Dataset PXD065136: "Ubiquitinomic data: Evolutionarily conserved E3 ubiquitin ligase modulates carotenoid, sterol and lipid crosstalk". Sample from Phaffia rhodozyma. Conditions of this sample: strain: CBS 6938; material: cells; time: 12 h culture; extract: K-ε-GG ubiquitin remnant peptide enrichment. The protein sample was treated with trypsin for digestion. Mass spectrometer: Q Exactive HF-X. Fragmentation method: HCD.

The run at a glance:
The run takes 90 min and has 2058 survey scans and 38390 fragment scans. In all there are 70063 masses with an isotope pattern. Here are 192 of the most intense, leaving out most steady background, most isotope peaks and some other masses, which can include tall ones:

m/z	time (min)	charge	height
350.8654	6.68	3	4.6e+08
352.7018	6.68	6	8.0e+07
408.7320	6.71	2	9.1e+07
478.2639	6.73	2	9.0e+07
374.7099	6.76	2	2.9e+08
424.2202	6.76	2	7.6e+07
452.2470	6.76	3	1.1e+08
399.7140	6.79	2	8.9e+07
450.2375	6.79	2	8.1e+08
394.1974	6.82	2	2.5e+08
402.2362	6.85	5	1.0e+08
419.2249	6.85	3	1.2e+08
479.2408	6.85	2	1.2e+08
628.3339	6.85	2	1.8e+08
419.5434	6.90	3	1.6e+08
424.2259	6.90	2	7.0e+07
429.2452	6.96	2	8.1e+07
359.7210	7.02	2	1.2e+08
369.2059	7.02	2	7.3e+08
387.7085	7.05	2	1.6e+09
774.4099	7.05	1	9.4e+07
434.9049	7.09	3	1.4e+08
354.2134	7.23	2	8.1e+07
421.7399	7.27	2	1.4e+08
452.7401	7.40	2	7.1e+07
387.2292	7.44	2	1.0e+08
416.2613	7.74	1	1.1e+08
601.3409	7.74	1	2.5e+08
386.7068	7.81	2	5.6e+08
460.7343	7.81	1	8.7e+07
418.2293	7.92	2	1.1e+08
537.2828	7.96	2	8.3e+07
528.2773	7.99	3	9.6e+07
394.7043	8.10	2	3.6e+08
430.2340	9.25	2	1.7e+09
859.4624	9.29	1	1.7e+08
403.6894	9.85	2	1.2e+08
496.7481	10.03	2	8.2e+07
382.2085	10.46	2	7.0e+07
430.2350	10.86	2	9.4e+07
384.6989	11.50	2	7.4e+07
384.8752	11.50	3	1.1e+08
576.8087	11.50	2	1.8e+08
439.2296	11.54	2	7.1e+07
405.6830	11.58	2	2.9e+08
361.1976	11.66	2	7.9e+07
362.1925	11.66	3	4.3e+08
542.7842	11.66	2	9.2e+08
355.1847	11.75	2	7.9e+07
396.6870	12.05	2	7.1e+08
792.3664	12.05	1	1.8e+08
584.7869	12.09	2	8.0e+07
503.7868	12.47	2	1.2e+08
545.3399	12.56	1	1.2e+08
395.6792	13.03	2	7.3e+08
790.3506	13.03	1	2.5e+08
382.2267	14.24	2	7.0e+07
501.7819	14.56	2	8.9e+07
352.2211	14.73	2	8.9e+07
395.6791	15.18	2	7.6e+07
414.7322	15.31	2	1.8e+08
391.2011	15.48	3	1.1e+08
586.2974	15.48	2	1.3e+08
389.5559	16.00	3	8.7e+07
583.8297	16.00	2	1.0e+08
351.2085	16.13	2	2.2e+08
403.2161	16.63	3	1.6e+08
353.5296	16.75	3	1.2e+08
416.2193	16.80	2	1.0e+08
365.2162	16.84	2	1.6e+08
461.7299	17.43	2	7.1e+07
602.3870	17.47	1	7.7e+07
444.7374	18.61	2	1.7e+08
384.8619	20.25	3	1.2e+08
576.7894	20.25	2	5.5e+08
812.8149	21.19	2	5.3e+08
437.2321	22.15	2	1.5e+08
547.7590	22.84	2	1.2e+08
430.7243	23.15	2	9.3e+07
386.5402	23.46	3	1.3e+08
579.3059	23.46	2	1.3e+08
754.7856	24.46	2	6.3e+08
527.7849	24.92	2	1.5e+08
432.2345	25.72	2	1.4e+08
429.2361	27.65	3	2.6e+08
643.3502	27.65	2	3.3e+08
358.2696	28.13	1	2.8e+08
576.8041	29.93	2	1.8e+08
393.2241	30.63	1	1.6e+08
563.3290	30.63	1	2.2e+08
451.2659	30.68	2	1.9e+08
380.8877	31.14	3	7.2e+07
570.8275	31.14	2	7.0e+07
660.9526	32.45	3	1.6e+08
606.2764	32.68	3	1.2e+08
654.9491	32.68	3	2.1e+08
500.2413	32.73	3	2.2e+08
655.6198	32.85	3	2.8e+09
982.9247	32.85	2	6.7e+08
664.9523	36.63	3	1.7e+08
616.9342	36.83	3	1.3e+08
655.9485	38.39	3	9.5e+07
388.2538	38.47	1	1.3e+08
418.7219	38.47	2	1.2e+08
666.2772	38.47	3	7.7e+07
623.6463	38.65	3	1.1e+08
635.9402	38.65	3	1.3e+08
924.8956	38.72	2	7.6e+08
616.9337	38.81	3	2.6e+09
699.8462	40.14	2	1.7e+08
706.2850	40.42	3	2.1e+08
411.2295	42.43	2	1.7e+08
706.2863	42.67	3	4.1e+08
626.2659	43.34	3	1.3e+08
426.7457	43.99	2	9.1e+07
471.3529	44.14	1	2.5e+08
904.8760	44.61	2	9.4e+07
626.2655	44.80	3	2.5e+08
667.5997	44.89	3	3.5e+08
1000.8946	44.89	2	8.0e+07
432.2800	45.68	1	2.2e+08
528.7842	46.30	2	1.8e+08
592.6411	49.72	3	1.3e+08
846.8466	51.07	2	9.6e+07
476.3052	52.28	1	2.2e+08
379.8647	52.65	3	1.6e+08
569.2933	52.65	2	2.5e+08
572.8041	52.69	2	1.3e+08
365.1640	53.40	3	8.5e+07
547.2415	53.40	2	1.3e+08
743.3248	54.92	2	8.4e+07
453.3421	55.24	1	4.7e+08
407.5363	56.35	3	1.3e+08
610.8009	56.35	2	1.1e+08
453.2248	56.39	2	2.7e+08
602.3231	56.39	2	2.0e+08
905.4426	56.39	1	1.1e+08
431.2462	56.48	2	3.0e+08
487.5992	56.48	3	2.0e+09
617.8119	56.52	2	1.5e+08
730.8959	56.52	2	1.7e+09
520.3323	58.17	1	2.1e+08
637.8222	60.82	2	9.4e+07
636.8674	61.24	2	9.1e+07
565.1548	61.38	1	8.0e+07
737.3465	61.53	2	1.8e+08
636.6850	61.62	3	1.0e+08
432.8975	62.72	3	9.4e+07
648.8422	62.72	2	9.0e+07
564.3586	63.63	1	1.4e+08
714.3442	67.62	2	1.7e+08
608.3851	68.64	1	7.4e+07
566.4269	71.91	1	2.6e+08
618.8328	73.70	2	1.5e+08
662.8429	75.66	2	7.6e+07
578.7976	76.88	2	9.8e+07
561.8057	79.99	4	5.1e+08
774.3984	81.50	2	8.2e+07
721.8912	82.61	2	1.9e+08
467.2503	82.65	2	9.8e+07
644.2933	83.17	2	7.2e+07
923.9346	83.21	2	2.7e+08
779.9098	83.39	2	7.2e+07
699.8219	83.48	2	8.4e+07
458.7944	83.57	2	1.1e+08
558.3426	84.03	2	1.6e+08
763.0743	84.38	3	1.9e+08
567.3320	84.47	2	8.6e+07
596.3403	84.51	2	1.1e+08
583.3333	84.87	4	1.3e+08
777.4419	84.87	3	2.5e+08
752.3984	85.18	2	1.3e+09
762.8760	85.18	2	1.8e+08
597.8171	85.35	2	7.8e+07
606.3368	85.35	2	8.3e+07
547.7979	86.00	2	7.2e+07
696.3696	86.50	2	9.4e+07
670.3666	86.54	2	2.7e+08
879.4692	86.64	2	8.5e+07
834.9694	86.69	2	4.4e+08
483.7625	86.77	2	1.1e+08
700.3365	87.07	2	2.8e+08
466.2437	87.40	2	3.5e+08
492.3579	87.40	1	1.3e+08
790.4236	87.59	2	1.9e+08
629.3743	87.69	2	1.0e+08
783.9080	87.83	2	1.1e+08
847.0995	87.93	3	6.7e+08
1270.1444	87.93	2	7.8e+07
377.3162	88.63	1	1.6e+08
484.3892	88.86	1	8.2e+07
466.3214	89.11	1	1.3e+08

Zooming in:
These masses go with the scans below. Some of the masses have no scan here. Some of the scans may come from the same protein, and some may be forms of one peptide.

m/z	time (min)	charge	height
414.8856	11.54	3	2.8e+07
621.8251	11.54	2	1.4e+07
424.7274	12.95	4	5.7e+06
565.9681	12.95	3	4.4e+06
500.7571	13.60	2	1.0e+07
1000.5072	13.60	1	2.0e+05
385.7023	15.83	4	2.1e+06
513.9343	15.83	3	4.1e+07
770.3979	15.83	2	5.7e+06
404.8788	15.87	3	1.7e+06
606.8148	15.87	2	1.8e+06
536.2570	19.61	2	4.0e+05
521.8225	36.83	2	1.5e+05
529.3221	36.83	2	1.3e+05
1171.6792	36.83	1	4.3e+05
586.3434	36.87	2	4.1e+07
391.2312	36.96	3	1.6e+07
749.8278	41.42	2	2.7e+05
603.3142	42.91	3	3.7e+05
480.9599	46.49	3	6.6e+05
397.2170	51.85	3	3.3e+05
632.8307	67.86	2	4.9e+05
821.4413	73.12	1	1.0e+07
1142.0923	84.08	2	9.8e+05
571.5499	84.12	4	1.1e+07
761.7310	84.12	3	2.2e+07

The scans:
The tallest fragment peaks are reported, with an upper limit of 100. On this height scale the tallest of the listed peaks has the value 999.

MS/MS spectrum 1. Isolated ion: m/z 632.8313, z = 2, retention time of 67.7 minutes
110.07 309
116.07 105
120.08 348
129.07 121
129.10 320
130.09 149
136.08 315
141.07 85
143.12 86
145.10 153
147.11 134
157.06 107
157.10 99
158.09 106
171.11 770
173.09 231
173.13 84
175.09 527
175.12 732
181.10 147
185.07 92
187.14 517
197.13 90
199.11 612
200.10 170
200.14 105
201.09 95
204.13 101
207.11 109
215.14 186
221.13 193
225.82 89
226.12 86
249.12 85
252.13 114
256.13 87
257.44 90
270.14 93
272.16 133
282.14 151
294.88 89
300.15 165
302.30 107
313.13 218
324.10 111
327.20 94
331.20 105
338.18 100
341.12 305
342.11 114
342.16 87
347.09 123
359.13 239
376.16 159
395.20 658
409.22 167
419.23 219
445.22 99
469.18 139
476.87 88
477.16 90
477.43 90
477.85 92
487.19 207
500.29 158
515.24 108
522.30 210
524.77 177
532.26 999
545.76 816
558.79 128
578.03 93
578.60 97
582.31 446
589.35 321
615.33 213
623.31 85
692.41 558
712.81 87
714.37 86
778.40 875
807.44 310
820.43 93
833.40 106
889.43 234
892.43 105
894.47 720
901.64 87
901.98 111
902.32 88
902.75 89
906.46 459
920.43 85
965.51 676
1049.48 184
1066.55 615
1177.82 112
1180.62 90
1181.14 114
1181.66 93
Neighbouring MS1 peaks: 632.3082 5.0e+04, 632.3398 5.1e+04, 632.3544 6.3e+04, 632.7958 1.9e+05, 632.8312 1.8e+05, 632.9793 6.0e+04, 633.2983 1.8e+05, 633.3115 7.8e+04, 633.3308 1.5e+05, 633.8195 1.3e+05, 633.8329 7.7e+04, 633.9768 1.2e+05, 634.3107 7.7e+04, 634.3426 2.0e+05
Call: TPTASDGLLFSR
Conf.: 99%
From: Transcription factor (A0A0F7SG20, Phaffia rhodozyma)
Interpreted peaks: a2 at 171.11, y1 at 175.12, y8 at 894.47, y9 at 965.51, y10 at 1066.55, b2 at 199.11, y6 at 692.41, y11^2 at 582.31, immonium F at 120.08, y7 at 807.44, y4 at 522.30, y10-H2O^2 at 524.77, y3 at 409.22, b3 at 300.15, b3-H2O at 282.14, b2-H2O at 181.10, a3 at 272.16, internal PTA-H2O at 252.13, y1-NH3 at 158.09, internal PTA at 270.14

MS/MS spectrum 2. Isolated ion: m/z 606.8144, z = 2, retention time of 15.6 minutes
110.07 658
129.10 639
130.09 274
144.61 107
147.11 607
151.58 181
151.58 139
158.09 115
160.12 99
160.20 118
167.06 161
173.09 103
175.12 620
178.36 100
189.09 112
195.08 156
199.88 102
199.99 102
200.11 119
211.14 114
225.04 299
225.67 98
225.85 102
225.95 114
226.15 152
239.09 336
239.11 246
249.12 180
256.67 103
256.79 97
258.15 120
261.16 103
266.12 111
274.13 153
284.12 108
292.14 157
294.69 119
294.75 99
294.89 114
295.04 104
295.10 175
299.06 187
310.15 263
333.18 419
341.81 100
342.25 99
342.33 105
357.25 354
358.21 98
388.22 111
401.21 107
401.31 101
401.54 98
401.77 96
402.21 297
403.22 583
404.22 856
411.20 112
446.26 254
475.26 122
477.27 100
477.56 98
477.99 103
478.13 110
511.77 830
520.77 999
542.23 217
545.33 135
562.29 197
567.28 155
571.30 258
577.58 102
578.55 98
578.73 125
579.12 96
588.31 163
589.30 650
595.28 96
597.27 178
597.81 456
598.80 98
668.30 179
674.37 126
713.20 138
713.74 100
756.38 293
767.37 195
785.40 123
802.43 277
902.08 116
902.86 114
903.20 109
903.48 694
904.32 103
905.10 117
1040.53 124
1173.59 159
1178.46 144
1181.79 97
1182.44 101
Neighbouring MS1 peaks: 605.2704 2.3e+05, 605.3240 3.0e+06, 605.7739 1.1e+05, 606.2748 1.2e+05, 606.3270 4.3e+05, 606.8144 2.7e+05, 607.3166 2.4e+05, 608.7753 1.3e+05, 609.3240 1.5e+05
Call: ATHTQEVLGEK
Conf.: 99%
From: 40S ribosomal protein S3 (A0A0F7SFI7, Phaffia rhodozyma)
Interpreted peaks: y9^2 at 520.77, y9-H2O^2 at 511.77, y8 at 903.48, immonium H at 110.07, y1-H2O at 129.10, y1 at 147.11, precursor-H2O^2 at 597.81, y3 at 333.18, y7 at 802.43, y1-NH3 at 130.09, b3 at 310.15, y10^2 at 571.30, y4 at 446.26, y10-H2O^2 at 562.29, b7 at 767.37, b6 at 668.30, b3-H2O at 292.14, y5 at 545.33, y6 at 674.37, y9 at 1040.53, y7-NH3 at 785.40, y2-H2O at 258.15, b4 at 411.20, b2 at 173.09

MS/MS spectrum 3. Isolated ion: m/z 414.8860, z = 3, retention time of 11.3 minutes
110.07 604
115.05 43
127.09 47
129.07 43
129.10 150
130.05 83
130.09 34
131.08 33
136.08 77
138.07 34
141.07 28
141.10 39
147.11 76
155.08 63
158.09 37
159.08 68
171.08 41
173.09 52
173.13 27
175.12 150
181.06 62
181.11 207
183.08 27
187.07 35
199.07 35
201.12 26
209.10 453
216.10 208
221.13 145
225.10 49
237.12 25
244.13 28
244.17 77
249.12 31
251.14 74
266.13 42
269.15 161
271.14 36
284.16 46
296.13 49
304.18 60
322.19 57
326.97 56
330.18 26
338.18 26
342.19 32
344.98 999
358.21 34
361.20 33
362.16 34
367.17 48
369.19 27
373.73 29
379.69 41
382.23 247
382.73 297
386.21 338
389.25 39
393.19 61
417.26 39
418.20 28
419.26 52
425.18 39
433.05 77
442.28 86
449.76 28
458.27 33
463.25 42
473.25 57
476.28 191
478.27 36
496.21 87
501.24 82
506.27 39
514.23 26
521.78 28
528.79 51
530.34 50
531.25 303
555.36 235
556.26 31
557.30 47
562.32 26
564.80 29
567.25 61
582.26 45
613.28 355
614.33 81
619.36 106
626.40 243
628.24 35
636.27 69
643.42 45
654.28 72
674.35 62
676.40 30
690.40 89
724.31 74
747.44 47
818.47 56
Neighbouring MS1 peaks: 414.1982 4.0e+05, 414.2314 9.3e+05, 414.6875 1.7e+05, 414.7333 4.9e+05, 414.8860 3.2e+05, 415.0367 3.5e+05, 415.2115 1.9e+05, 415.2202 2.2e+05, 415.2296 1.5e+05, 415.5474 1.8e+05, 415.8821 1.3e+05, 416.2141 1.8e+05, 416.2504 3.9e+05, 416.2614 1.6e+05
Call: (+42.01)-SASHAASISK(+114.04)K
Conf.: 99%
From: 40S ribosomal protein S3 (A0A0F7SFI7, Phaffia rhodozyma)
Interpreted peaks: immonium H at 110.07, y3 at 476.28, y1-H2O at 129.10, b5 at 496.21, b1 at 130.05, y1 at 147.11, b7 at 654.28, b7-H2O at 636.27, b6 at 567.25, y7 at 818.47, a2 at 173.09, y10^2 at 557.30, y6 at 747.44, y2 at 389.25, b4 at 425.18, y8^2 at 478.27, y1-NH3 at 130.09, y3-H2O at 458.27, y5 at 676.40, y9^2 at 521.78, b2-H2O at 183.08

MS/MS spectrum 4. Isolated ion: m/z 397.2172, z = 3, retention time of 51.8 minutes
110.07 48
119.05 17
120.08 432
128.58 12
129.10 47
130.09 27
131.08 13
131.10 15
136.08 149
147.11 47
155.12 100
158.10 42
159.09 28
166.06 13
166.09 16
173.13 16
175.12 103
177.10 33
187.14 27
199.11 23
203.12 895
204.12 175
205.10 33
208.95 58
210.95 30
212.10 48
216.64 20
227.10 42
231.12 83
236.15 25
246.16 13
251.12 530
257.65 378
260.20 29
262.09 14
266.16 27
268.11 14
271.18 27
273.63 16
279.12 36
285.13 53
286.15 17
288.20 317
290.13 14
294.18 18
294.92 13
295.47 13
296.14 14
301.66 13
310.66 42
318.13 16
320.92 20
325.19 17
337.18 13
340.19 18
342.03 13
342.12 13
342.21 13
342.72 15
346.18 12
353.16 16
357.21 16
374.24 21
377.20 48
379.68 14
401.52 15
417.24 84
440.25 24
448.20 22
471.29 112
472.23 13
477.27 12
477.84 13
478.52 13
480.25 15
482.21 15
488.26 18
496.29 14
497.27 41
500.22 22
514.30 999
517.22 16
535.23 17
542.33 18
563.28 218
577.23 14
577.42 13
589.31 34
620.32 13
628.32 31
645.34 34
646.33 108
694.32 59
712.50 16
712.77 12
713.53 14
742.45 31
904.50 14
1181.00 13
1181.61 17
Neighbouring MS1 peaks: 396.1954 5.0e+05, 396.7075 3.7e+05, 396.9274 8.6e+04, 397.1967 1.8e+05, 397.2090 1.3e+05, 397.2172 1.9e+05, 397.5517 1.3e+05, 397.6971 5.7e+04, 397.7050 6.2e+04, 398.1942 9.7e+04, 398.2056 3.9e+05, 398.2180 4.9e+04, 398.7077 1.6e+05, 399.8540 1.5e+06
Call: YFHSLAPNLK
Conf.: 99%
From: Transcription factor (A0A0F7SG20, Phaffia rhodozyma)
Interpreted peaks: immonium F at 120.08, immonium Y at 136.08, y4 at 471.29, immonium H at 110.07, y1 at 147.11, y1-H2O at 129.10, y7 at 742.45, y2 at 260.20, y1-NH3 at 130.09, y4^2 at 236.15, y8^2 at 440.25, b3 at 448.20, y3 at 374.24, y5 at 542.33, b4 at 535.23, b4-H2O at 517.22, y3-NH3 at 357.21

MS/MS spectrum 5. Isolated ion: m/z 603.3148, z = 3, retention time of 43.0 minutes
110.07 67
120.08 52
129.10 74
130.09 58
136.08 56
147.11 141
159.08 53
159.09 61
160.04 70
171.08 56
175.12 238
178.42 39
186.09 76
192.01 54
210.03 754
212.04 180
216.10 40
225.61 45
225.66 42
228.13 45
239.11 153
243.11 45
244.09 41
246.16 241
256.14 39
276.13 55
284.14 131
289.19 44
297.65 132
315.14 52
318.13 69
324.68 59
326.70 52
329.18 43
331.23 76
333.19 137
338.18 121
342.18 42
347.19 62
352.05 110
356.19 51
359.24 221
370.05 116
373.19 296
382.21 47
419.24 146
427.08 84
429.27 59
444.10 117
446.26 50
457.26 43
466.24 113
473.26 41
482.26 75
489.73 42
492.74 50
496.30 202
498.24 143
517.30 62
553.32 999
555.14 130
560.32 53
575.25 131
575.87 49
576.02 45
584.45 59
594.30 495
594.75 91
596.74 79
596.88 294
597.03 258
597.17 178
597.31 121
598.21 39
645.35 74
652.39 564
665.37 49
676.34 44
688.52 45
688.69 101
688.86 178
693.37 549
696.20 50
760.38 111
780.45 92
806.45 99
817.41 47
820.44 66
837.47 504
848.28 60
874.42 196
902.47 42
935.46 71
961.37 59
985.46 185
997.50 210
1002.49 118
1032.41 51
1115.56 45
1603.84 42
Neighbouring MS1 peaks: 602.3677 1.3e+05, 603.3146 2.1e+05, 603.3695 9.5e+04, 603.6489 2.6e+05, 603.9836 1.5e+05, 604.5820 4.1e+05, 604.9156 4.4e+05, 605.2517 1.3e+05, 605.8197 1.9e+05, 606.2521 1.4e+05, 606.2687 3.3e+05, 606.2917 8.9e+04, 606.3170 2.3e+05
Call: THVQQVIQNDQADAIK
Conf.: 99%
From: Transcriptional activator FOSB/c-Fos and related bZIP transcription factors (A0A0F7SM73, Phaffia rhodozyma)
Interpreted peaks: b6 at 693.37, b5 at 594.30, y8 at 874.42, y9-NH3 at 985.46, b2 at 239.11, y1 at 147.11, b5^2 at 297.65, precursor-H2O^3 at 597.31, b3 at 338.18, y9 at 1002.49, b4 at 466.24, y7 at 760.38, b7 at 806.45, y3 at 331.23, y6 at 645.35, y1-H2O at 129.10, immonium H at 110.07, y5 at 517.30, b6^2 at 347.19, y1-NH3 at 130.09, internal VQQ at 356.19, y4 at 446.26, y9-H2O^2 at 492.74, a6 at 665.37, y10 at 1115.56, b6-NH3 at 676.34

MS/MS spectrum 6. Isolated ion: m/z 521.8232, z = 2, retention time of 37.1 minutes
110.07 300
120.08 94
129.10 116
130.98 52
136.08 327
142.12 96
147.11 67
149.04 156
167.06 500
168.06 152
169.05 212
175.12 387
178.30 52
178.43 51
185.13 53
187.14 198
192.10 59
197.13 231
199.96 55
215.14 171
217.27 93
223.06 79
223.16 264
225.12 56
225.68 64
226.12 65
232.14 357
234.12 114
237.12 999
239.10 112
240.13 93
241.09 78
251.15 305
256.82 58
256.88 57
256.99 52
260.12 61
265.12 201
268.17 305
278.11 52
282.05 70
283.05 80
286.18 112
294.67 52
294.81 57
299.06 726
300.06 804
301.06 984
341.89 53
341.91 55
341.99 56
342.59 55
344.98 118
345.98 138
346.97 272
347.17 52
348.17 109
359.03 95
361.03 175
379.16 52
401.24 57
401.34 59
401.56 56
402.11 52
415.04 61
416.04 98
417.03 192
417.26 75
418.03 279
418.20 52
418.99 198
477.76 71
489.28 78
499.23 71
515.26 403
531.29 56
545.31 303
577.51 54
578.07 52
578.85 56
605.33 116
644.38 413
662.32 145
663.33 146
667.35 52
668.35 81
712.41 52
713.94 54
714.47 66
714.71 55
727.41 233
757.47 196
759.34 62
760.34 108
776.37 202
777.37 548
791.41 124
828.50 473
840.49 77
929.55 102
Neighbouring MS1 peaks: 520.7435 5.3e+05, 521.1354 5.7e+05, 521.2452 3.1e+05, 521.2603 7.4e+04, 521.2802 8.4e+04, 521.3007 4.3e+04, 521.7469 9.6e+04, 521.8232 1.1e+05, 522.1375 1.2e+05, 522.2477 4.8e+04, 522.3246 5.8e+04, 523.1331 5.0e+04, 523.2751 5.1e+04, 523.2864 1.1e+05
Call: LTALVQK(+114.04)R
Conf.: 99%
From: 40S ribosomal protein S3 (A0A0F7SFI7, Phaffia rhodozyma)
Interpreted peaks: y6 at 828.50, y4 at 644.38, y1 at 175.12, b3-H2O at 268.17, y3 at 545.31, b2-H2O at 197.13, a2 at 187.14, y5 at 757.47, b2 at 215.14, b3 at 286.18, y7 at 929.55, y2 at 417.26

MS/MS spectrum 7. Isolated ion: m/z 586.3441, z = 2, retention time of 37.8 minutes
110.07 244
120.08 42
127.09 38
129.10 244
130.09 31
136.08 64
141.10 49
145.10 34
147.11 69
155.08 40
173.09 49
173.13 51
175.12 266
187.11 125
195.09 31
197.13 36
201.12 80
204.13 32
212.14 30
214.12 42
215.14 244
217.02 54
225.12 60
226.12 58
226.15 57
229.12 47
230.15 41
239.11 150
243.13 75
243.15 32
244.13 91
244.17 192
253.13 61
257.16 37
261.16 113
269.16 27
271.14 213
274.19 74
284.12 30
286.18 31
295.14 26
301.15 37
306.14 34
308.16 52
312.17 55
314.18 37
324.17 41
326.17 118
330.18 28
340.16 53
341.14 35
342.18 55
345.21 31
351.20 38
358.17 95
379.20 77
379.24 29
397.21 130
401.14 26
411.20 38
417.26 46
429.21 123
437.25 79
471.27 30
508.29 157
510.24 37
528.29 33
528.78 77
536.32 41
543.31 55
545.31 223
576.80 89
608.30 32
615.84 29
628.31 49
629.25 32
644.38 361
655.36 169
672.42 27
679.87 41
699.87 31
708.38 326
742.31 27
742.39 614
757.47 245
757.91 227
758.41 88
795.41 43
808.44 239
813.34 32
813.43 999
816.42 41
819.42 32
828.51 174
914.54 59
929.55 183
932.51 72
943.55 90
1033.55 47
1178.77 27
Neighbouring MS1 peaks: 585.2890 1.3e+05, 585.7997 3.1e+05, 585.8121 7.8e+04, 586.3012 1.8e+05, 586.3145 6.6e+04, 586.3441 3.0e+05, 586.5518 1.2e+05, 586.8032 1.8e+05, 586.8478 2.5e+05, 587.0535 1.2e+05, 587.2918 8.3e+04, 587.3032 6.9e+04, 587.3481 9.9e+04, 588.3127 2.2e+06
Relative to scan 6, this peptide measures about 129.04 Da heavier. Shared peaks include that scan's y1, y2, y3, y4, y5, y6 and y7.
Call: ELTALVQK(+114.04)R
Conf.: 99%
From: 40S ribosomal protein S3 (A0A0F7SFI7, Phaffia rhodozyma)
Interpreted peaks: y4 at 644.38, y1 at 175.12, y5 at 757.47, a2 at 215.14, y3 at 545.31, y7 at 929.55, y6 at 828.51, b4-H2O at 397.21, b3-H2O at 326.17, b2 at 243.13, b2-H2O at 225.12, y2 at 417.26, y4-NH3^2 at 314.18, y3-NH3 at 528.29, internal LTA at 286.18, y5^2 at 379.24
Looks chimeric with: HTLFEPTTPK (2+, m/z 585.81): y1 at 147.11, b2 at 239.11, y2 at 244.17, y3 at 345.21, y5 at 543.31, b5 at 628.31, y7 at 819.42, y8 at 932.51, y9 at 1033.55

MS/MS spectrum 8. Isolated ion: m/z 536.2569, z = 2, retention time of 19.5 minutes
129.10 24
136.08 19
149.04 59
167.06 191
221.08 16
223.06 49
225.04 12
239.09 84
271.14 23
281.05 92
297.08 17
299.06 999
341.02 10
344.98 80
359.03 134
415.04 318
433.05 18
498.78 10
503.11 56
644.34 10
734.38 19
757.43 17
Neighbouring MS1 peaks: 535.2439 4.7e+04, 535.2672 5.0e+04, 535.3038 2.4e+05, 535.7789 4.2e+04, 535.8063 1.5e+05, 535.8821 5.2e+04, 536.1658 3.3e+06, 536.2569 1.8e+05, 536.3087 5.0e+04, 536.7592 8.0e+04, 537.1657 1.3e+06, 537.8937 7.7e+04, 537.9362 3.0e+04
Call: SSYGASSVASR
Conf.: 60%
From: Transcriptional activator FOSB/c-Fos and related bZIP transcription factors (A0A0F7SM73, Phaffia rhodozyma), if the peptide is right
Interpreted peaks: y8 at 734.38, immonium Y at 136.08

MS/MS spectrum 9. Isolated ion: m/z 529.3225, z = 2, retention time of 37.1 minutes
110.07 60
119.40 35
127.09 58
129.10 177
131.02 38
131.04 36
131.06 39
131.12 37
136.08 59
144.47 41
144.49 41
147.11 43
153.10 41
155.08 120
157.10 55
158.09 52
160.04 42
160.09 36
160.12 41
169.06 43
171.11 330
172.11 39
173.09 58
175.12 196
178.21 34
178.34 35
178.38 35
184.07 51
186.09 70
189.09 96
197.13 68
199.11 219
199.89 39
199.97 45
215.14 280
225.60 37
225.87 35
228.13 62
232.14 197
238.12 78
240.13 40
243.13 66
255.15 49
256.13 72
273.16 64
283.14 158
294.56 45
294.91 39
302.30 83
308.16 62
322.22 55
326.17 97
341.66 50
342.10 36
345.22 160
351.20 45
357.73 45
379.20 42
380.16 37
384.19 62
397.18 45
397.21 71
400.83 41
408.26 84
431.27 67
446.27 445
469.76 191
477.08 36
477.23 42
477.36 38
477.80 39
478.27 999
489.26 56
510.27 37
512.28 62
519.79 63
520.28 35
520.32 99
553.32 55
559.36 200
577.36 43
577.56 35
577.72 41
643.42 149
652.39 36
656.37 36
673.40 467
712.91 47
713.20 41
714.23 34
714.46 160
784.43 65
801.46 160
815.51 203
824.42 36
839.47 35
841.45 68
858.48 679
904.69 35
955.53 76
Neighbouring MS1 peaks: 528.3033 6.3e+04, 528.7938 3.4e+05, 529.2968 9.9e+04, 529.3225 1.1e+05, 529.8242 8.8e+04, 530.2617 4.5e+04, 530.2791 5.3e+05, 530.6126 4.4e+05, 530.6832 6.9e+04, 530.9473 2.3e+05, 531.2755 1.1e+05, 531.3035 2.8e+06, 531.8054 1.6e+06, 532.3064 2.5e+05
Against scan 7, the neutral mass is about 114.04 Da lighter. Shared peaks include scan 7's b2 and y1. Moved by the same mass, divided by the ion's charge: that scan's y3 to 431.27, y5 to 643.42, y5^2 to 322.22, y6 to 714.46, y7 to 815.51.
Call: ELTALVQKR
Conf.: 98%
From: 40S ribosomal protein S3 (A0A0F7SFI7, Phaffia rhodozyma)
Interpreted peaks: a2 at 215.14, y7 at 815.51, y1 at 175.12, y6 at 714.46, y5 at 643.42, precursor-H2O^2 at 520.32, b3-H2O at 326.17, y7^2 at 408.26, b4-H2O at 397.21, y3 at 431.27, b2 at 243.13, y5^2 at 322.22, y1-NH3 at 158.09, y6^2 at 357.73
Looks chimeric with: TPGQNLTLGR (2+, m/z 528.79): b2 at 199.11, y2 at 232.14, b3 at 256.13, y3 at 345.22, b4 at 384.19, y4 at 446.27, y5 at 559.36, y6 at 673.40, y7 at 801.46, y8 at 858.48, y9 at 955.53

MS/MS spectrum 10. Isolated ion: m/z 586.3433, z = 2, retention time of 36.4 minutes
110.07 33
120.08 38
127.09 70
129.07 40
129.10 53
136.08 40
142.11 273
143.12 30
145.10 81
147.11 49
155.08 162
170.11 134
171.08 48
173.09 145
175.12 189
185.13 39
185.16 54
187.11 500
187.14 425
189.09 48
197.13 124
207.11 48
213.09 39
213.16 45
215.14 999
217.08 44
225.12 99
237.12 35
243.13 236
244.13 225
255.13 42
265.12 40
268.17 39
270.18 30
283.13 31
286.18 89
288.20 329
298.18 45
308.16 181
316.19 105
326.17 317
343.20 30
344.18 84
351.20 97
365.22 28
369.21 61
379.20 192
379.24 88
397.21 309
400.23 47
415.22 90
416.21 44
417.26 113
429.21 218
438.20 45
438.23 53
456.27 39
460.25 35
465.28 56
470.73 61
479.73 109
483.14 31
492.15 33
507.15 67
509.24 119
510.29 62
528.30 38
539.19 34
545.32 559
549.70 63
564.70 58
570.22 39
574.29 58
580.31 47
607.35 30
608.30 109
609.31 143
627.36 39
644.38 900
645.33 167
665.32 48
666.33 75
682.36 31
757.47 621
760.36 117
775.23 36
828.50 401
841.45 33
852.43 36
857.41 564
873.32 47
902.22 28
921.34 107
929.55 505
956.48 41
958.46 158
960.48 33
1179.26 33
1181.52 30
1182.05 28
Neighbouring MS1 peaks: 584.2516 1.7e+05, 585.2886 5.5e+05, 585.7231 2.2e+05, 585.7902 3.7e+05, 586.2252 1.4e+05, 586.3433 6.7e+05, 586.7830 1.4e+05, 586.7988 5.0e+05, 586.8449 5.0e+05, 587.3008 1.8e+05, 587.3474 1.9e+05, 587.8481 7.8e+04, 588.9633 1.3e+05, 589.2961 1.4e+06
The same precursor as scan 7. Shared peaks include that scan's y1, y2, y3, y4, y5, y5^2, y6 and y7.
Call: ELTALVQK(+114.04)R
Conf.: 99%
From: 40S ribosomal protein S3 (A0A0F7SFI7, Phaffia rhodozyma)
Interpreted peaks: a2 at 215.14, y4 at 644.38, y5 at 757.47, y3 at 545.32, y7 at 929.55, y6 at 828.50, b3-H2O at 326.17, b4-H2O at 397.21, b2 at 243.13, y1 at 175.12, internal TA-H2O at 155.08, internal TA at 173.09, y2 at 417.26, a3 at 316.19, b2-H2O at 225.12, b4 at 415.22, internal LTA at 286.18, y5^2 at 379.24, b3 at 344.18, internal TA-CO at 145.10, b5-H2O at 510.29, y7^2 at 465.28, internal LV-CO at 185.16, y2-NH3 at 400.23, internal LV at 213.16, y4-NH3 at 627.36, internal AL at 185.13, internal LTA-H2O at 268.17, y7-H2O^2 at 456.27, b5 at 528.30
Looks chimeric with: TLTPDANGDLR (2+, m/z 586.80): y2 at 288.20, y4 at 460.25, y5 at 574.29, y6 at 645.33, y7 at 760.36, y8 at 857.41, y9 at 958.46

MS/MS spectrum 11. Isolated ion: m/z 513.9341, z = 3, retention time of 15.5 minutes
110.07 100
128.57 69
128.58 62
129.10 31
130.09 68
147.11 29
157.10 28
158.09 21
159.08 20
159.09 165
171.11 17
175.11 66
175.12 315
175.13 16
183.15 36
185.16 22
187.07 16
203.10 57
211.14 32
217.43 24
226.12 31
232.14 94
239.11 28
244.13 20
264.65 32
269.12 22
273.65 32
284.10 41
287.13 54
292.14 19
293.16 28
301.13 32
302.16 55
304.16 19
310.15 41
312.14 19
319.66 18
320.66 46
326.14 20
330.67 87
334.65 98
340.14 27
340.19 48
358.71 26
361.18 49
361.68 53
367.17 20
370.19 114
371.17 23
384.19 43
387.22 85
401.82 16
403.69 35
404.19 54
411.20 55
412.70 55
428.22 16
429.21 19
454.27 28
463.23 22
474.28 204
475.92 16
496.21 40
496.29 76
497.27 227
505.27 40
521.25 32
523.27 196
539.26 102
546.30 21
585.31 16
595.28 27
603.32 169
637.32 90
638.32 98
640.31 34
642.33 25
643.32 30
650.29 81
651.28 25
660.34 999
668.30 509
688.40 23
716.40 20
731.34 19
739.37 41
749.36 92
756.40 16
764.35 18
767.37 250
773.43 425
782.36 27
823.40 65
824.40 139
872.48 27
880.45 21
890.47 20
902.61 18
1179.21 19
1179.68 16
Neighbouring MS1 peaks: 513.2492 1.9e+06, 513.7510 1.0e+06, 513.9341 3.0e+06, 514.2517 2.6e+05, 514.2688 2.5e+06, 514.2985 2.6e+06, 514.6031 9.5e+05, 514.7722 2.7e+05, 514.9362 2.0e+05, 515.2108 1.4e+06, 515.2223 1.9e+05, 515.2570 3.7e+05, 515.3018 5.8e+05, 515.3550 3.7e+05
Compared with scan 2, this peptide measures about 327.17 Da heavier. Recurring here: that scan's b3, b4, b6 and b7. Moved by the same mass: scan 2's y1 to 474.28 (y3 here), y3 to 660.34 (y5 here), y4 to 773.43 (y6 here).
Call: ATHTQEVLGEK(+114.04)GR
Conf.: 99%
From: 40S ribosomal protein S3 (A0A0F7SFI7, Phaffia rhodozyma)
Interpreted peaks: y5 at 660.34, b6 at 668.30, y6 at 773.43, y1 at 175.12, b7 at 767.37, y3 at 474.28, y4 at 603.32, b5 at 539.26, immonium H at 110.07, b6^2 at 334.65, y2 at 232.14, b7-H2O at 749.36, y5^2 at 330.67, y6^2 at 387.22, b6-H2O at 650.29, b4 at 411.20, y4^2 at 302.16, b7^2 at 384.19, b3 at 310.15, a7 at 739.37, internal HTQE at 496.21, a6 at 640.31, b5-H2O at 521.25, y5-NH3 at 643.32, internal TH at 239.11, y4-H2O^2 at 293.16, y5-H2O at 642.33, b8 at 880.45, y1-NH3 at 158.09, b6-NH3^2 at 326.14, internal GE-CO at 159.08, internal HTQ at 367.17, b3-H2O at 292.14, internal GEK(+114.04) at 429.21, internal LG at 171.11, internal GE at 187.07, y6-NH3 at 756.40, y4-H2O at 585.31

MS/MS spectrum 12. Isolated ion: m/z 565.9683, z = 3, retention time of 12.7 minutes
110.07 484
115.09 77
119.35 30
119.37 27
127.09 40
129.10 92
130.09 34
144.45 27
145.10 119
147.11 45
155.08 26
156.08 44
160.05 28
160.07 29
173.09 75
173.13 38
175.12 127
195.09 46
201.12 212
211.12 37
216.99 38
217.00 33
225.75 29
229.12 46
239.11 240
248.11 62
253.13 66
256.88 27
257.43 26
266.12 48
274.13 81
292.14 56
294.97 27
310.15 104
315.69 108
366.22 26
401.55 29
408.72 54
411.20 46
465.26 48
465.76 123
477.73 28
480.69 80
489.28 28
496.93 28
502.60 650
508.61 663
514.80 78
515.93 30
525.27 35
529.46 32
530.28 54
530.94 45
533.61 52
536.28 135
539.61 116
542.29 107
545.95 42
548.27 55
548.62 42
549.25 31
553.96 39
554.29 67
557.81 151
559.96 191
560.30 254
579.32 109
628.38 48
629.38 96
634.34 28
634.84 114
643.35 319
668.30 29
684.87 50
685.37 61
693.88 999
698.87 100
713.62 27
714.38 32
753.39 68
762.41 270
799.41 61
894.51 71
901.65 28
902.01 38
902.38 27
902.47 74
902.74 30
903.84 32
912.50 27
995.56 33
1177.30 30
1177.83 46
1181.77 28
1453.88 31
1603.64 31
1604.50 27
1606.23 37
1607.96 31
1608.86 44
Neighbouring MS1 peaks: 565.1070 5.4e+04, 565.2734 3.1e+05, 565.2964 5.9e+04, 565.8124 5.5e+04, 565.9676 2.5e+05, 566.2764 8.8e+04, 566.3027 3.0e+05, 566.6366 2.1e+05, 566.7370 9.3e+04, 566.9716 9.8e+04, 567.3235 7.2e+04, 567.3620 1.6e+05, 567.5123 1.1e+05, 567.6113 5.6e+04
Against scan 11, the neutral mass is about 156.10 Da heavier. Shared peaks include that scan's b3, b4, b6 and y1. Moved by the same mass, divided by the ion's charge: scan 11's y5^2 to 408.72 (y6^2 here), y6^2 to 465.26 (y7^2 here).
Call: ATHTQEVLGEK(+114.04)GRR
Conf.: 99%
From: 40S ribosomal protein S3 (A0A0F7SFI7, Phaffia rhodozyma)
Interpreted peaks: y11^2 at 693.88, y12^3 at 508.61, immonium H at 110.07, y10^2 at 643.35, y12^2 at 762.41, precursor-H2O^3+i at 560.30, internal TH at 239.11, internal EV-CO at 201.12, precursor-H2O^3 at 559.96, y1 at 175.12, a2 at 145.10, y10-NH3^2 at 634.84, y9^2 at 579.32, y4^2 at 315.69, y13^3 at 542.29, b3 at 310.15, y8^2 at 514.80, b2 at 173.09, y12-H2O^2 at 753.39, y11-NH3^2 at 685.37, y6-NH3 at 799.41, b3-H2O at 292.14, y6^2 at 408.72, y11-H2O^2 at 684.87, y7^2 at 465.26, internal EV at 229.12, b4 at 411.20, internal TH-CO at 211.12, b6 at 668.30, y10-H2O^2 at 634.34, y7-NH3 at 912.50, b2-H2O at 155.08

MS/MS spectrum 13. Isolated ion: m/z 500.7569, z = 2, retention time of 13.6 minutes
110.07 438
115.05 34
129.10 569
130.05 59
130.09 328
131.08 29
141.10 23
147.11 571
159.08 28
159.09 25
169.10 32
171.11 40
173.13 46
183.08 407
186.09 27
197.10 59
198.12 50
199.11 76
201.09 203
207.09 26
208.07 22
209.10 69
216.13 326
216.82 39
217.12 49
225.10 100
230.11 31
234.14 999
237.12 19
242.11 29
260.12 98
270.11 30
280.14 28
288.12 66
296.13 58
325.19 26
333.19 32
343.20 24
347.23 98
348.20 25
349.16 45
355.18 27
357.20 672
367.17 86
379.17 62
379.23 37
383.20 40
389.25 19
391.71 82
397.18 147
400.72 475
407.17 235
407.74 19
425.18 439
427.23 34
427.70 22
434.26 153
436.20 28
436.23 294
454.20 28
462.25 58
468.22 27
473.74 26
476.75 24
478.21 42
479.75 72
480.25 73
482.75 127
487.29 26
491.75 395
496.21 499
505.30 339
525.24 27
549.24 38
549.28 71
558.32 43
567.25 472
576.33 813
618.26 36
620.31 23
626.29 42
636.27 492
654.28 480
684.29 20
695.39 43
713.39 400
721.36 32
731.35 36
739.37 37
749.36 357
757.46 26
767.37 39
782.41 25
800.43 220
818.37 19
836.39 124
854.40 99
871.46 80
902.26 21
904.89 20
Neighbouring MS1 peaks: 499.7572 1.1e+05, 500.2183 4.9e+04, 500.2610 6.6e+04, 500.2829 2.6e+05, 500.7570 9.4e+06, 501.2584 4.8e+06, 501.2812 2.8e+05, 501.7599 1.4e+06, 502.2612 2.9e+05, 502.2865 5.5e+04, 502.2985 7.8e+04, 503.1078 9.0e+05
Relative to scan 3, the neutral mass is about 242.14 Da lighter. Recurring here: that scan's b1, b4, b5, b6, b7 and y1. Moved by the same mass, divided by the ion's charge: scan 3's y3 to 234.14 (y2 here), y5 to 434.26 (y4 here), y6 to 505.30 (y5 here), y7 to 576.33 (y6 here), y8^2 to 357.20 (y7^2 here).
Call: (+42.01)-SASHAASISK
Conf.: 99%
From: 40S ribosomal protein S3 (A0A0F7SFI7, Phaffia rhodozyma)
Interpreted peaks: y2 at 234.14, y6 at 576.33, y7^2 at 357.20, y1 at 147.11, y1-H2O at 129.10, b5 at 496.21, b7-H2O at 636.27, b7 at 654.28, y8^2 at 400.72, b6 at 567.25, b4 at 425.18, immonium H at 110.07, b2-H2O at 183.08, y7 at 713.39, precursor-H2O^2 at 491.75, b8-H2O at 749.36, y5 at 505.30, y1-NH3 at 130.09, y2-H2O at 216.13, y9^2 at 436.23, b4-H2O at 407.17, y8 at 800.43, b2 at 201.09, y4 at 434.26, a4 at 397.18, b9-H2O at 836.39, internal SH at 225.10, b9 at 854.40, a3 at 260.12, y3 at 347.23, internal ASHA at 367.17, y8-H2O^2 at 391.71, y9 at 871.46, internal HA at 209.10, b3 at 288.12, b1 at 130.05, internal SH-CO at 197.10, internal ASH at 296.13, y2-NH3 at 217.12, y6-H2O at 558.32, y7-H2O at 695.39, a7 at 626.29, b5-H2O at 478.21, b8 at 767.37, b6-H2O at 549.24, a8 at 739.37, y9-H2O^2 at 427.23, internal AAS at 230.11, b3-H2O at 270.11, internal AS-CO at 131.08, internal HAA at 280.14, internal AS at 159.08, a5 at 468.22, internal SH-H2O at 207.09, y5-H2O at 487.29, y7-H2O^2 at 348.20, y8-H2O at 782.41, internal AASI at 343.20, b9^2 at 427.70

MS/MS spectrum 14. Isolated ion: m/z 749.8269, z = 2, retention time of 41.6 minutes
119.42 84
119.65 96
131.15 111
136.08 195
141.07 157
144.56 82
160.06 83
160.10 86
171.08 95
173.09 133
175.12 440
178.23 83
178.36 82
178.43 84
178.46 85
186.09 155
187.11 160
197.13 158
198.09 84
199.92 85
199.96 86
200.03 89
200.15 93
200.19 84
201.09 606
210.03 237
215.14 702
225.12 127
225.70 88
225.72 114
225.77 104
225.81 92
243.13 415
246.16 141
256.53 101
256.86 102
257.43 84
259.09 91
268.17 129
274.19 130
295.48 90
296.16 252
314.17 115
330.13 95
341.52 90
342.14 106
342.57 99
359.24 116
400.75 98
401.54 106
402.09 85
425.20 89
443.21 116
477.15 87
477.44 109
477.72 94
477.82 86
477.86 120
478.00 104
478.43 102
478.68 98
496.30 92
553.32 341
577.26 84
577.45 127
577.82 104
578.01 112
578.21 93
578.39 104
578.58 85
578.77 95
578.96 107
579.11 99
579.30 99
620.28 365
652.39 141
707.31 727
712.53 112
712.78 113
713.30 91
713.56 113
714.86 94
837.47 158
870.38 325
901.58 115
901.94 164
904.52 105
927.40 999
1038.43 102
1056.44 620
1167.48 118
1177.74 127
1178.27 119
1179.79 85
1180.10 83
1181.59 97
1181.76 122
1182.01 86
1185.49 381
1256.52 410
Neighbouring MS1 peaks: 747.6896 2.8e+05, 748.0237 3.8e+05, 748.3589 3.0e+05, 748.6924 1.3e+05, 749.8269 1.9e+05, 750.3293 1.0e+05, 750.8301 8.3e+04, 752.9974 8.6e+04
Call: ELAEEGYSGC(+57.02)EVR
Conf.: 99%
From: 40S ribosomal protein S3 (A0A0F7SFI7, Phaffia rhodozyma)
Interpreted peaks: y8 at 927.40, y6 at 707.31, a2 at 215.14, y9 at 1056.44, internal AE at 201.09, y1 at 175.12, b2 at 243.13, y11 at 1256.52, y10 at 1185.49, y5 at 620.28, y7 at 870.38, b3-H2O at 296.16, immonium Y at 136.08, internal AE-CO at 173.09, y2 at 274.19, b2-H2O at 225.12, y10-H2O at 1167.48, b4 at 443.21, b3 at 314.17, y9-H2O at 1038.43, internal AEE at 330.13, internal EE at 259.09, b4-H2O at 425.20

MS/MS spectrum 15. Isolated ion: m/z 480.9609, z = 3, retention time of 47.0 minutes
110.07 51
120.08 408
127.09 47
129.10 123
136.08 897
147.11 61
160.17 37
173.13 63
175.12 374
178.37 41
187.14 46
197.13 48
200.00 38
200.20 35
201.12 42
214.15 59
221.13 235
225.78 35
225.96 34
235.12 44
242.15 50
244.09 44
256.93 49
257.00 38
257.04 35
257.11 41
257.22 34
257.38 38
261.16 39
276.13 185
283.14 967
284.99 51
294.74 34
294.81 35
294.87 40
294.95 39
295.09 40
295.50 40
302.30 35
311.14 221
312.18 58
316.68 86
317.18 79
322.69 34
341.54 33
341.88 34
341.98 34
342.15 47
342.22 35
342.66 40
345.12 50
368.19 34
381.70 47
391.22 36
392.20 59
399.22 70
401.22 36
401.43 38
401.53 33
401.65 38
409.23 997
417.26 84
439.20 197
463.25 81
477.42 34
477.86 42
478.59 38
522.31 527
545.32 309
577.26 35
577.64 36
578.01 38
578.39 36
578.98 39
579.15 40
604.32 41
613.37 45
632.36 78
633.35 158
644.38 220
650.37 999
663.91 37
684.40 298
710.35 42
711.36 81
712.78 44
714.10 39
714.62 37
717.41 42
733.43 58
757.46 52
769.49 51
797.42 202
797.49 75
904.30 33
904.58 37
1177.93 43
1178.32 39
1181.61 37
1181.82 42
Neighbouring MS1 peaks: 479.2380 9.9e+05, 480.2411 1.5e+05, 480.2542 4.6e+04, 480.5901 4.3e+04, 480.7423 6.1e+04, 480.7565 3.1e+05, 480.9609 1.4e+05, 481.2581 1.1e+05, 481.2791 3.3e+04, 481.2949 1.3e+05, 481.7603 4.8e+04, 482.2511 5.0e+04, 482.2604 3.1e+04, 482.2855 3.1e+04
Relative to scan 7, the neutral mass is about 269.19 Da heavier. Recurring here: scan 7's y1, y2, y3, y4 and y5.
Call: IRELTALVQK(+114.04)R
Conf.: 90%
From: 40S ribosomal protein S3 (A0A0F7SFI7, Phaffia rhodozyma)
Interpreted peaks: y1 at 175.12, y3 at 545.32, b6 at 684.40, y4 at 644.38, y2 at 417.26, b7 at 797.49, y5 at 757.46, a7 at 769.49, b2-NH3^2 at 127.09, b5 at 613.37, y4^2 at 322.69
Looks chimeric with: YFQLPHR (2+, m/z 480.76): b2 at 311.14, y2 at 312.18, y3 at 409.23, b3 at 439.20, y4 at 522.31, y5 at 650.37

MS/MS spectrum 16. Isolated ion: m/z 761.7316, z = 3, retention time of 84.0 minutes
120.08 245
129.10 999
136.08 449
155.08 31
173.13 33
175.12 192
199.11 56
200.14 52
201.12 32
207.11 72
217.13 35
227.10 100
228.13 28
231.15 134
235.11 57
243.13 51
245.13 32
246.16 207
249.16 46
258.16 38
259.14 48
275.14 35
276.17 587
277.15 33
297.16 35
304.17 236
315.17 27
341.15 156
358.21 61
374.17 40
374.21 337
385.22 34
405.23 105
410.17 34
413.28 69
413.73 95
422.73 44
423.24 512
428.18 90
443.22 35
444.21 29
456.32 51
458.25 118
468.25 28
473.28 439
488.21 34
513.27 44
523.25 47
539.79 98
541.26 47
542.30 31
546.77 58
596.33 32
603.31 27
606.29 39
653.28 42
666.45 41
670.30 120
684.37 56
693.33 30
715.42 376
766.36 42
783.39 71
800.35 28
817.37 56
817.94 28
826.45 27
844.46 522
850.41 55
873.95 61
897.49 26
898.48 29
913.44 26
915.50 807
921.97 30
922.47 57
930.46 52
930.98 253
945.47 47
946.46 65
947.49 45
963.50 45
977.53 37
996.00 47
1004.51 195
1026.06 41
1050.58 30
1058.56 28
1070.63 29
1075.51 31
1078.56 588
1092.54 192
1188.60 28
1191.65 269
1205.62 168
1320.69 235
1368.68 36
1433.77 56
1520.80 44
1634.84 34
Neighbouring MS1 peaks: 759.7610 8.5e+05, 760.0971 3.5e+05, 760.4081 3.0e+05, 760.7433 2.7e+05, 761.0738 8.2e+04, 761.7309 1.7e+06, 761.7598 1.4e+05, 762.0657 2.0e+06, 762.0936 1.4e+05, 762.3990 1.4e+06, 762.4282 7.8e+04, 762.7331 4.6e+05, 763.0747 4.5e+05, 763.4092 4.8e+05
Call: FKFPENSLELYAEK(+114.04)VQAR
Conf.: 99%
From: 40S ribosomal protein S3 (A0A0F7SFI7, Phaffia rhodozyma)
Interpreted peaks: y7 at 915.50, y8 at 1078.56, b2 at 276.17, y6 at 844.46, b3 at 423.24, immonium Y at 136.08, y4 at 473.28, y5 at 715.42, y3 at 374.21, y9 at 1191.65, y15^2 at 930.98, immonium F at 120.08, y10 at 1320.69, y2 at 246.16, y16^2 at 1004.51, y1 at 175.12, b9 at 1092.54, b10 at 1205.62, internal PEN at 341.15, internal PENSLE at 670.30, y7^2 at 458.25, b3-H2O at 405.23, internal PE at 227.10, y8^2 at 539.79, y6-H2O^2 at 413.73, internal PENS at 428.18, internal YA-CO at 207.11, b8-NH3 at 946.46, y5^2 at 358.21, b9^2 at 546.77, y15-NH3^2 at 922.47, internal YA at 235.11, y11 at 1433.77, internal PE-CO at 199.11, b7 at 850.41, internal VQ-CO at 200.14, internal LE at 243.13, b2-NH3 at 259.14, internal PENSL at 541.26, y16-NH3^2 at 996.00, internal LY-CO at 249.16, b8 at 963.50, y6^2 at 422.73, y12 at 1520.80, internal FPE at 374.17, internal YAEK(+114.04) at 606.29, b2-H2O at 258.16, b11 at 1368.68, internal FP-CO at 217.13, internal NSL-H2O at 297.16, internal AEK(+114.04) at 443.22, y13 at 1634.84, internal FPEN at 488.21, internal SL-CO at 173.13, internal LY at 277.15, y9^2 at 596.33, internal SL at 201.12, internal FP at 245.13, b9-NH3 at 1075.51, y15-H2O^2 at 921.97, y7-NH3 at 898.48, internal ENSL at 444.21, internal VQ at 228.13, internal NSL at 315.17, y6-H2O at 826.45, b10^2 at 603.31, y7-H2O at 897.49

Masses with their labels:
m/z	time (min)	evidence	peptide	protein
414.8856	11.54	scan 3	(+42.01)-SASHAASISK(+114.04)K	40S ribosomal protein S3 (A0A0F7SFI7)
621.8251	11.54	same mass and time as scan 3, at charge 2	(+42.01)-SASHAASISK(+114.04)K	40S ribosomal protein S3 (A0A0F7SFI7)
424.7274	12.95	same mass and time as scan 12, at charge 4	ATHTQEVLGEK(+114.04)GRR	40S ribosomal protein S3 (A0A0F7SFI7)
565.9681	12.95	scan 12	ATHTQEVLGEK(+114.04)GRR	40S ribosomal protein S3 (A0A0F7SFI7)
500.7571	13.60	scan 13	(+42.01)-SASHAASISK	40S ribosomal protein S3 (A0A0F7SFI7)
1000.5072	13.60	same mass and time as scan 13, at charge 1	(+42.01)-SASHAASISK	40S ribosomal protein S3 (A0A0F7SFI7)
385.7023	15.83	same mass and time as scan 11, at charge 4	ATHTQEVLGEK(+114.04)GR	40S ribosomal protein S3 (A0A0F7SFI7)
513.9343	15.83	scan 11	ATHTQEVLGEK(+114.04)GR	40S ribosomal protein S3 (A0A0F7SFI7)
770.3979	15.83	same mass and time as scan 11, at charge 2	ATHTQEVLGEK(+114.04)GR	40S ribosomal protein S3 (A0A0F7SFI7)
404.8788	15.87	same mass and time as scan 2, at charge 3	ATHTQEVLGEK	40S ribosomal protein S3 (A0A0F7SFI7)
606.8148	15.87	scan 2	ATHTQEVLGEK	40S ribosomal protein S3 (A0A0F7SFI7)
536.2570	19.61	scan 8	SSYGASSVASR (uncertain)	Transcriptional activator FOSB/c-Fos and related bZIP transcription factors (A0A0F7SM73), if the peptide is right
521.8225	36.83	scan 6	LTALVQK(+114.04)R	40S ribosomal protein S3 (A0A0F7SFI7)
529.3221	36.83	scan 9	ELTALVQKR	40S ribosomal protein S3 (A0A0F7SFI7)
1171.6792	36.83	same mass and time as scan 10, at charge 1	ELTALVQK(+114.04)R	40S ribosomal protein S3 (A0A0F7SFI7)
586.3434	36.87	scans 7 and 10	ELTALVQK(+114.04)R	40S ribosomal protein S3 (A0A0F7SFI7)
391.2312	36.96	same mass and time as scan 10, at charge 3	ELTALVQK(+114.04)R	40S ribosomal protein S3 (A0A0F7SFI7)
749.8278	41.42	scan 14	ELAEEGYSGC(+57.02)EVR	40S ribosomal protein S3 (A0A0F7SFI7)
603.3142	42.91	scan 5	THVQQVIQNDQADAIK	Transcriptional activator FOSB/c-Fos and related bZIP transcription factors (A0A0F7SM73)
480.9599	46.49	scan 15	IRELTALVQK(+114.04)R	40S ribosomal protein S3 (A0A0F7SFI7)
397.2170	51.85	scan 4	YFHSLAPNLK	Transcription factor (A0A0F7SG20)
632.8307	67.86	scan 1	TPTASDGLLFSR	Transcription factor (A0A0F7SG20)
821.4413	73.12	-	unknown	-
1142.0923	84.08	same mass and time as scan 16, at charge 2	FKFPENSLELYAEK(+114.04)VQAR	40S ribosomal protein S3 (A0A0F7SFI7)
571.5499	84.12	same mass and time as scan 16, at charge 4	FKFPENSLELYAEK(+114.04)VQAR	40S ribosomal protein S3 (A0A0F7SFI7)
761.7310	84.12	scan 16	FKFPENSLELYAEK(+114.04)VQAR	40S ribosomal protein S3 (A0A0F7SFI7)

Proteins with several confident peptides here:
- Scans 1 and 4: 2 peptides of Transcription factor (A0A0F7SG20, Phaffia rhodozyma). These scans cover residues 62-71 and 398-409 of its 821 residues.
- Scans 2, 3, 6, 7, 9, 10, 11, 12, 13, 14, 15 and 16: 10 peptides of 40S ribosomal protein S3 (A0A0F7SFI7, Phaffia rhodozyma). These scans cover residues 2-12, 32-44 and 56-98 of its 267 residues.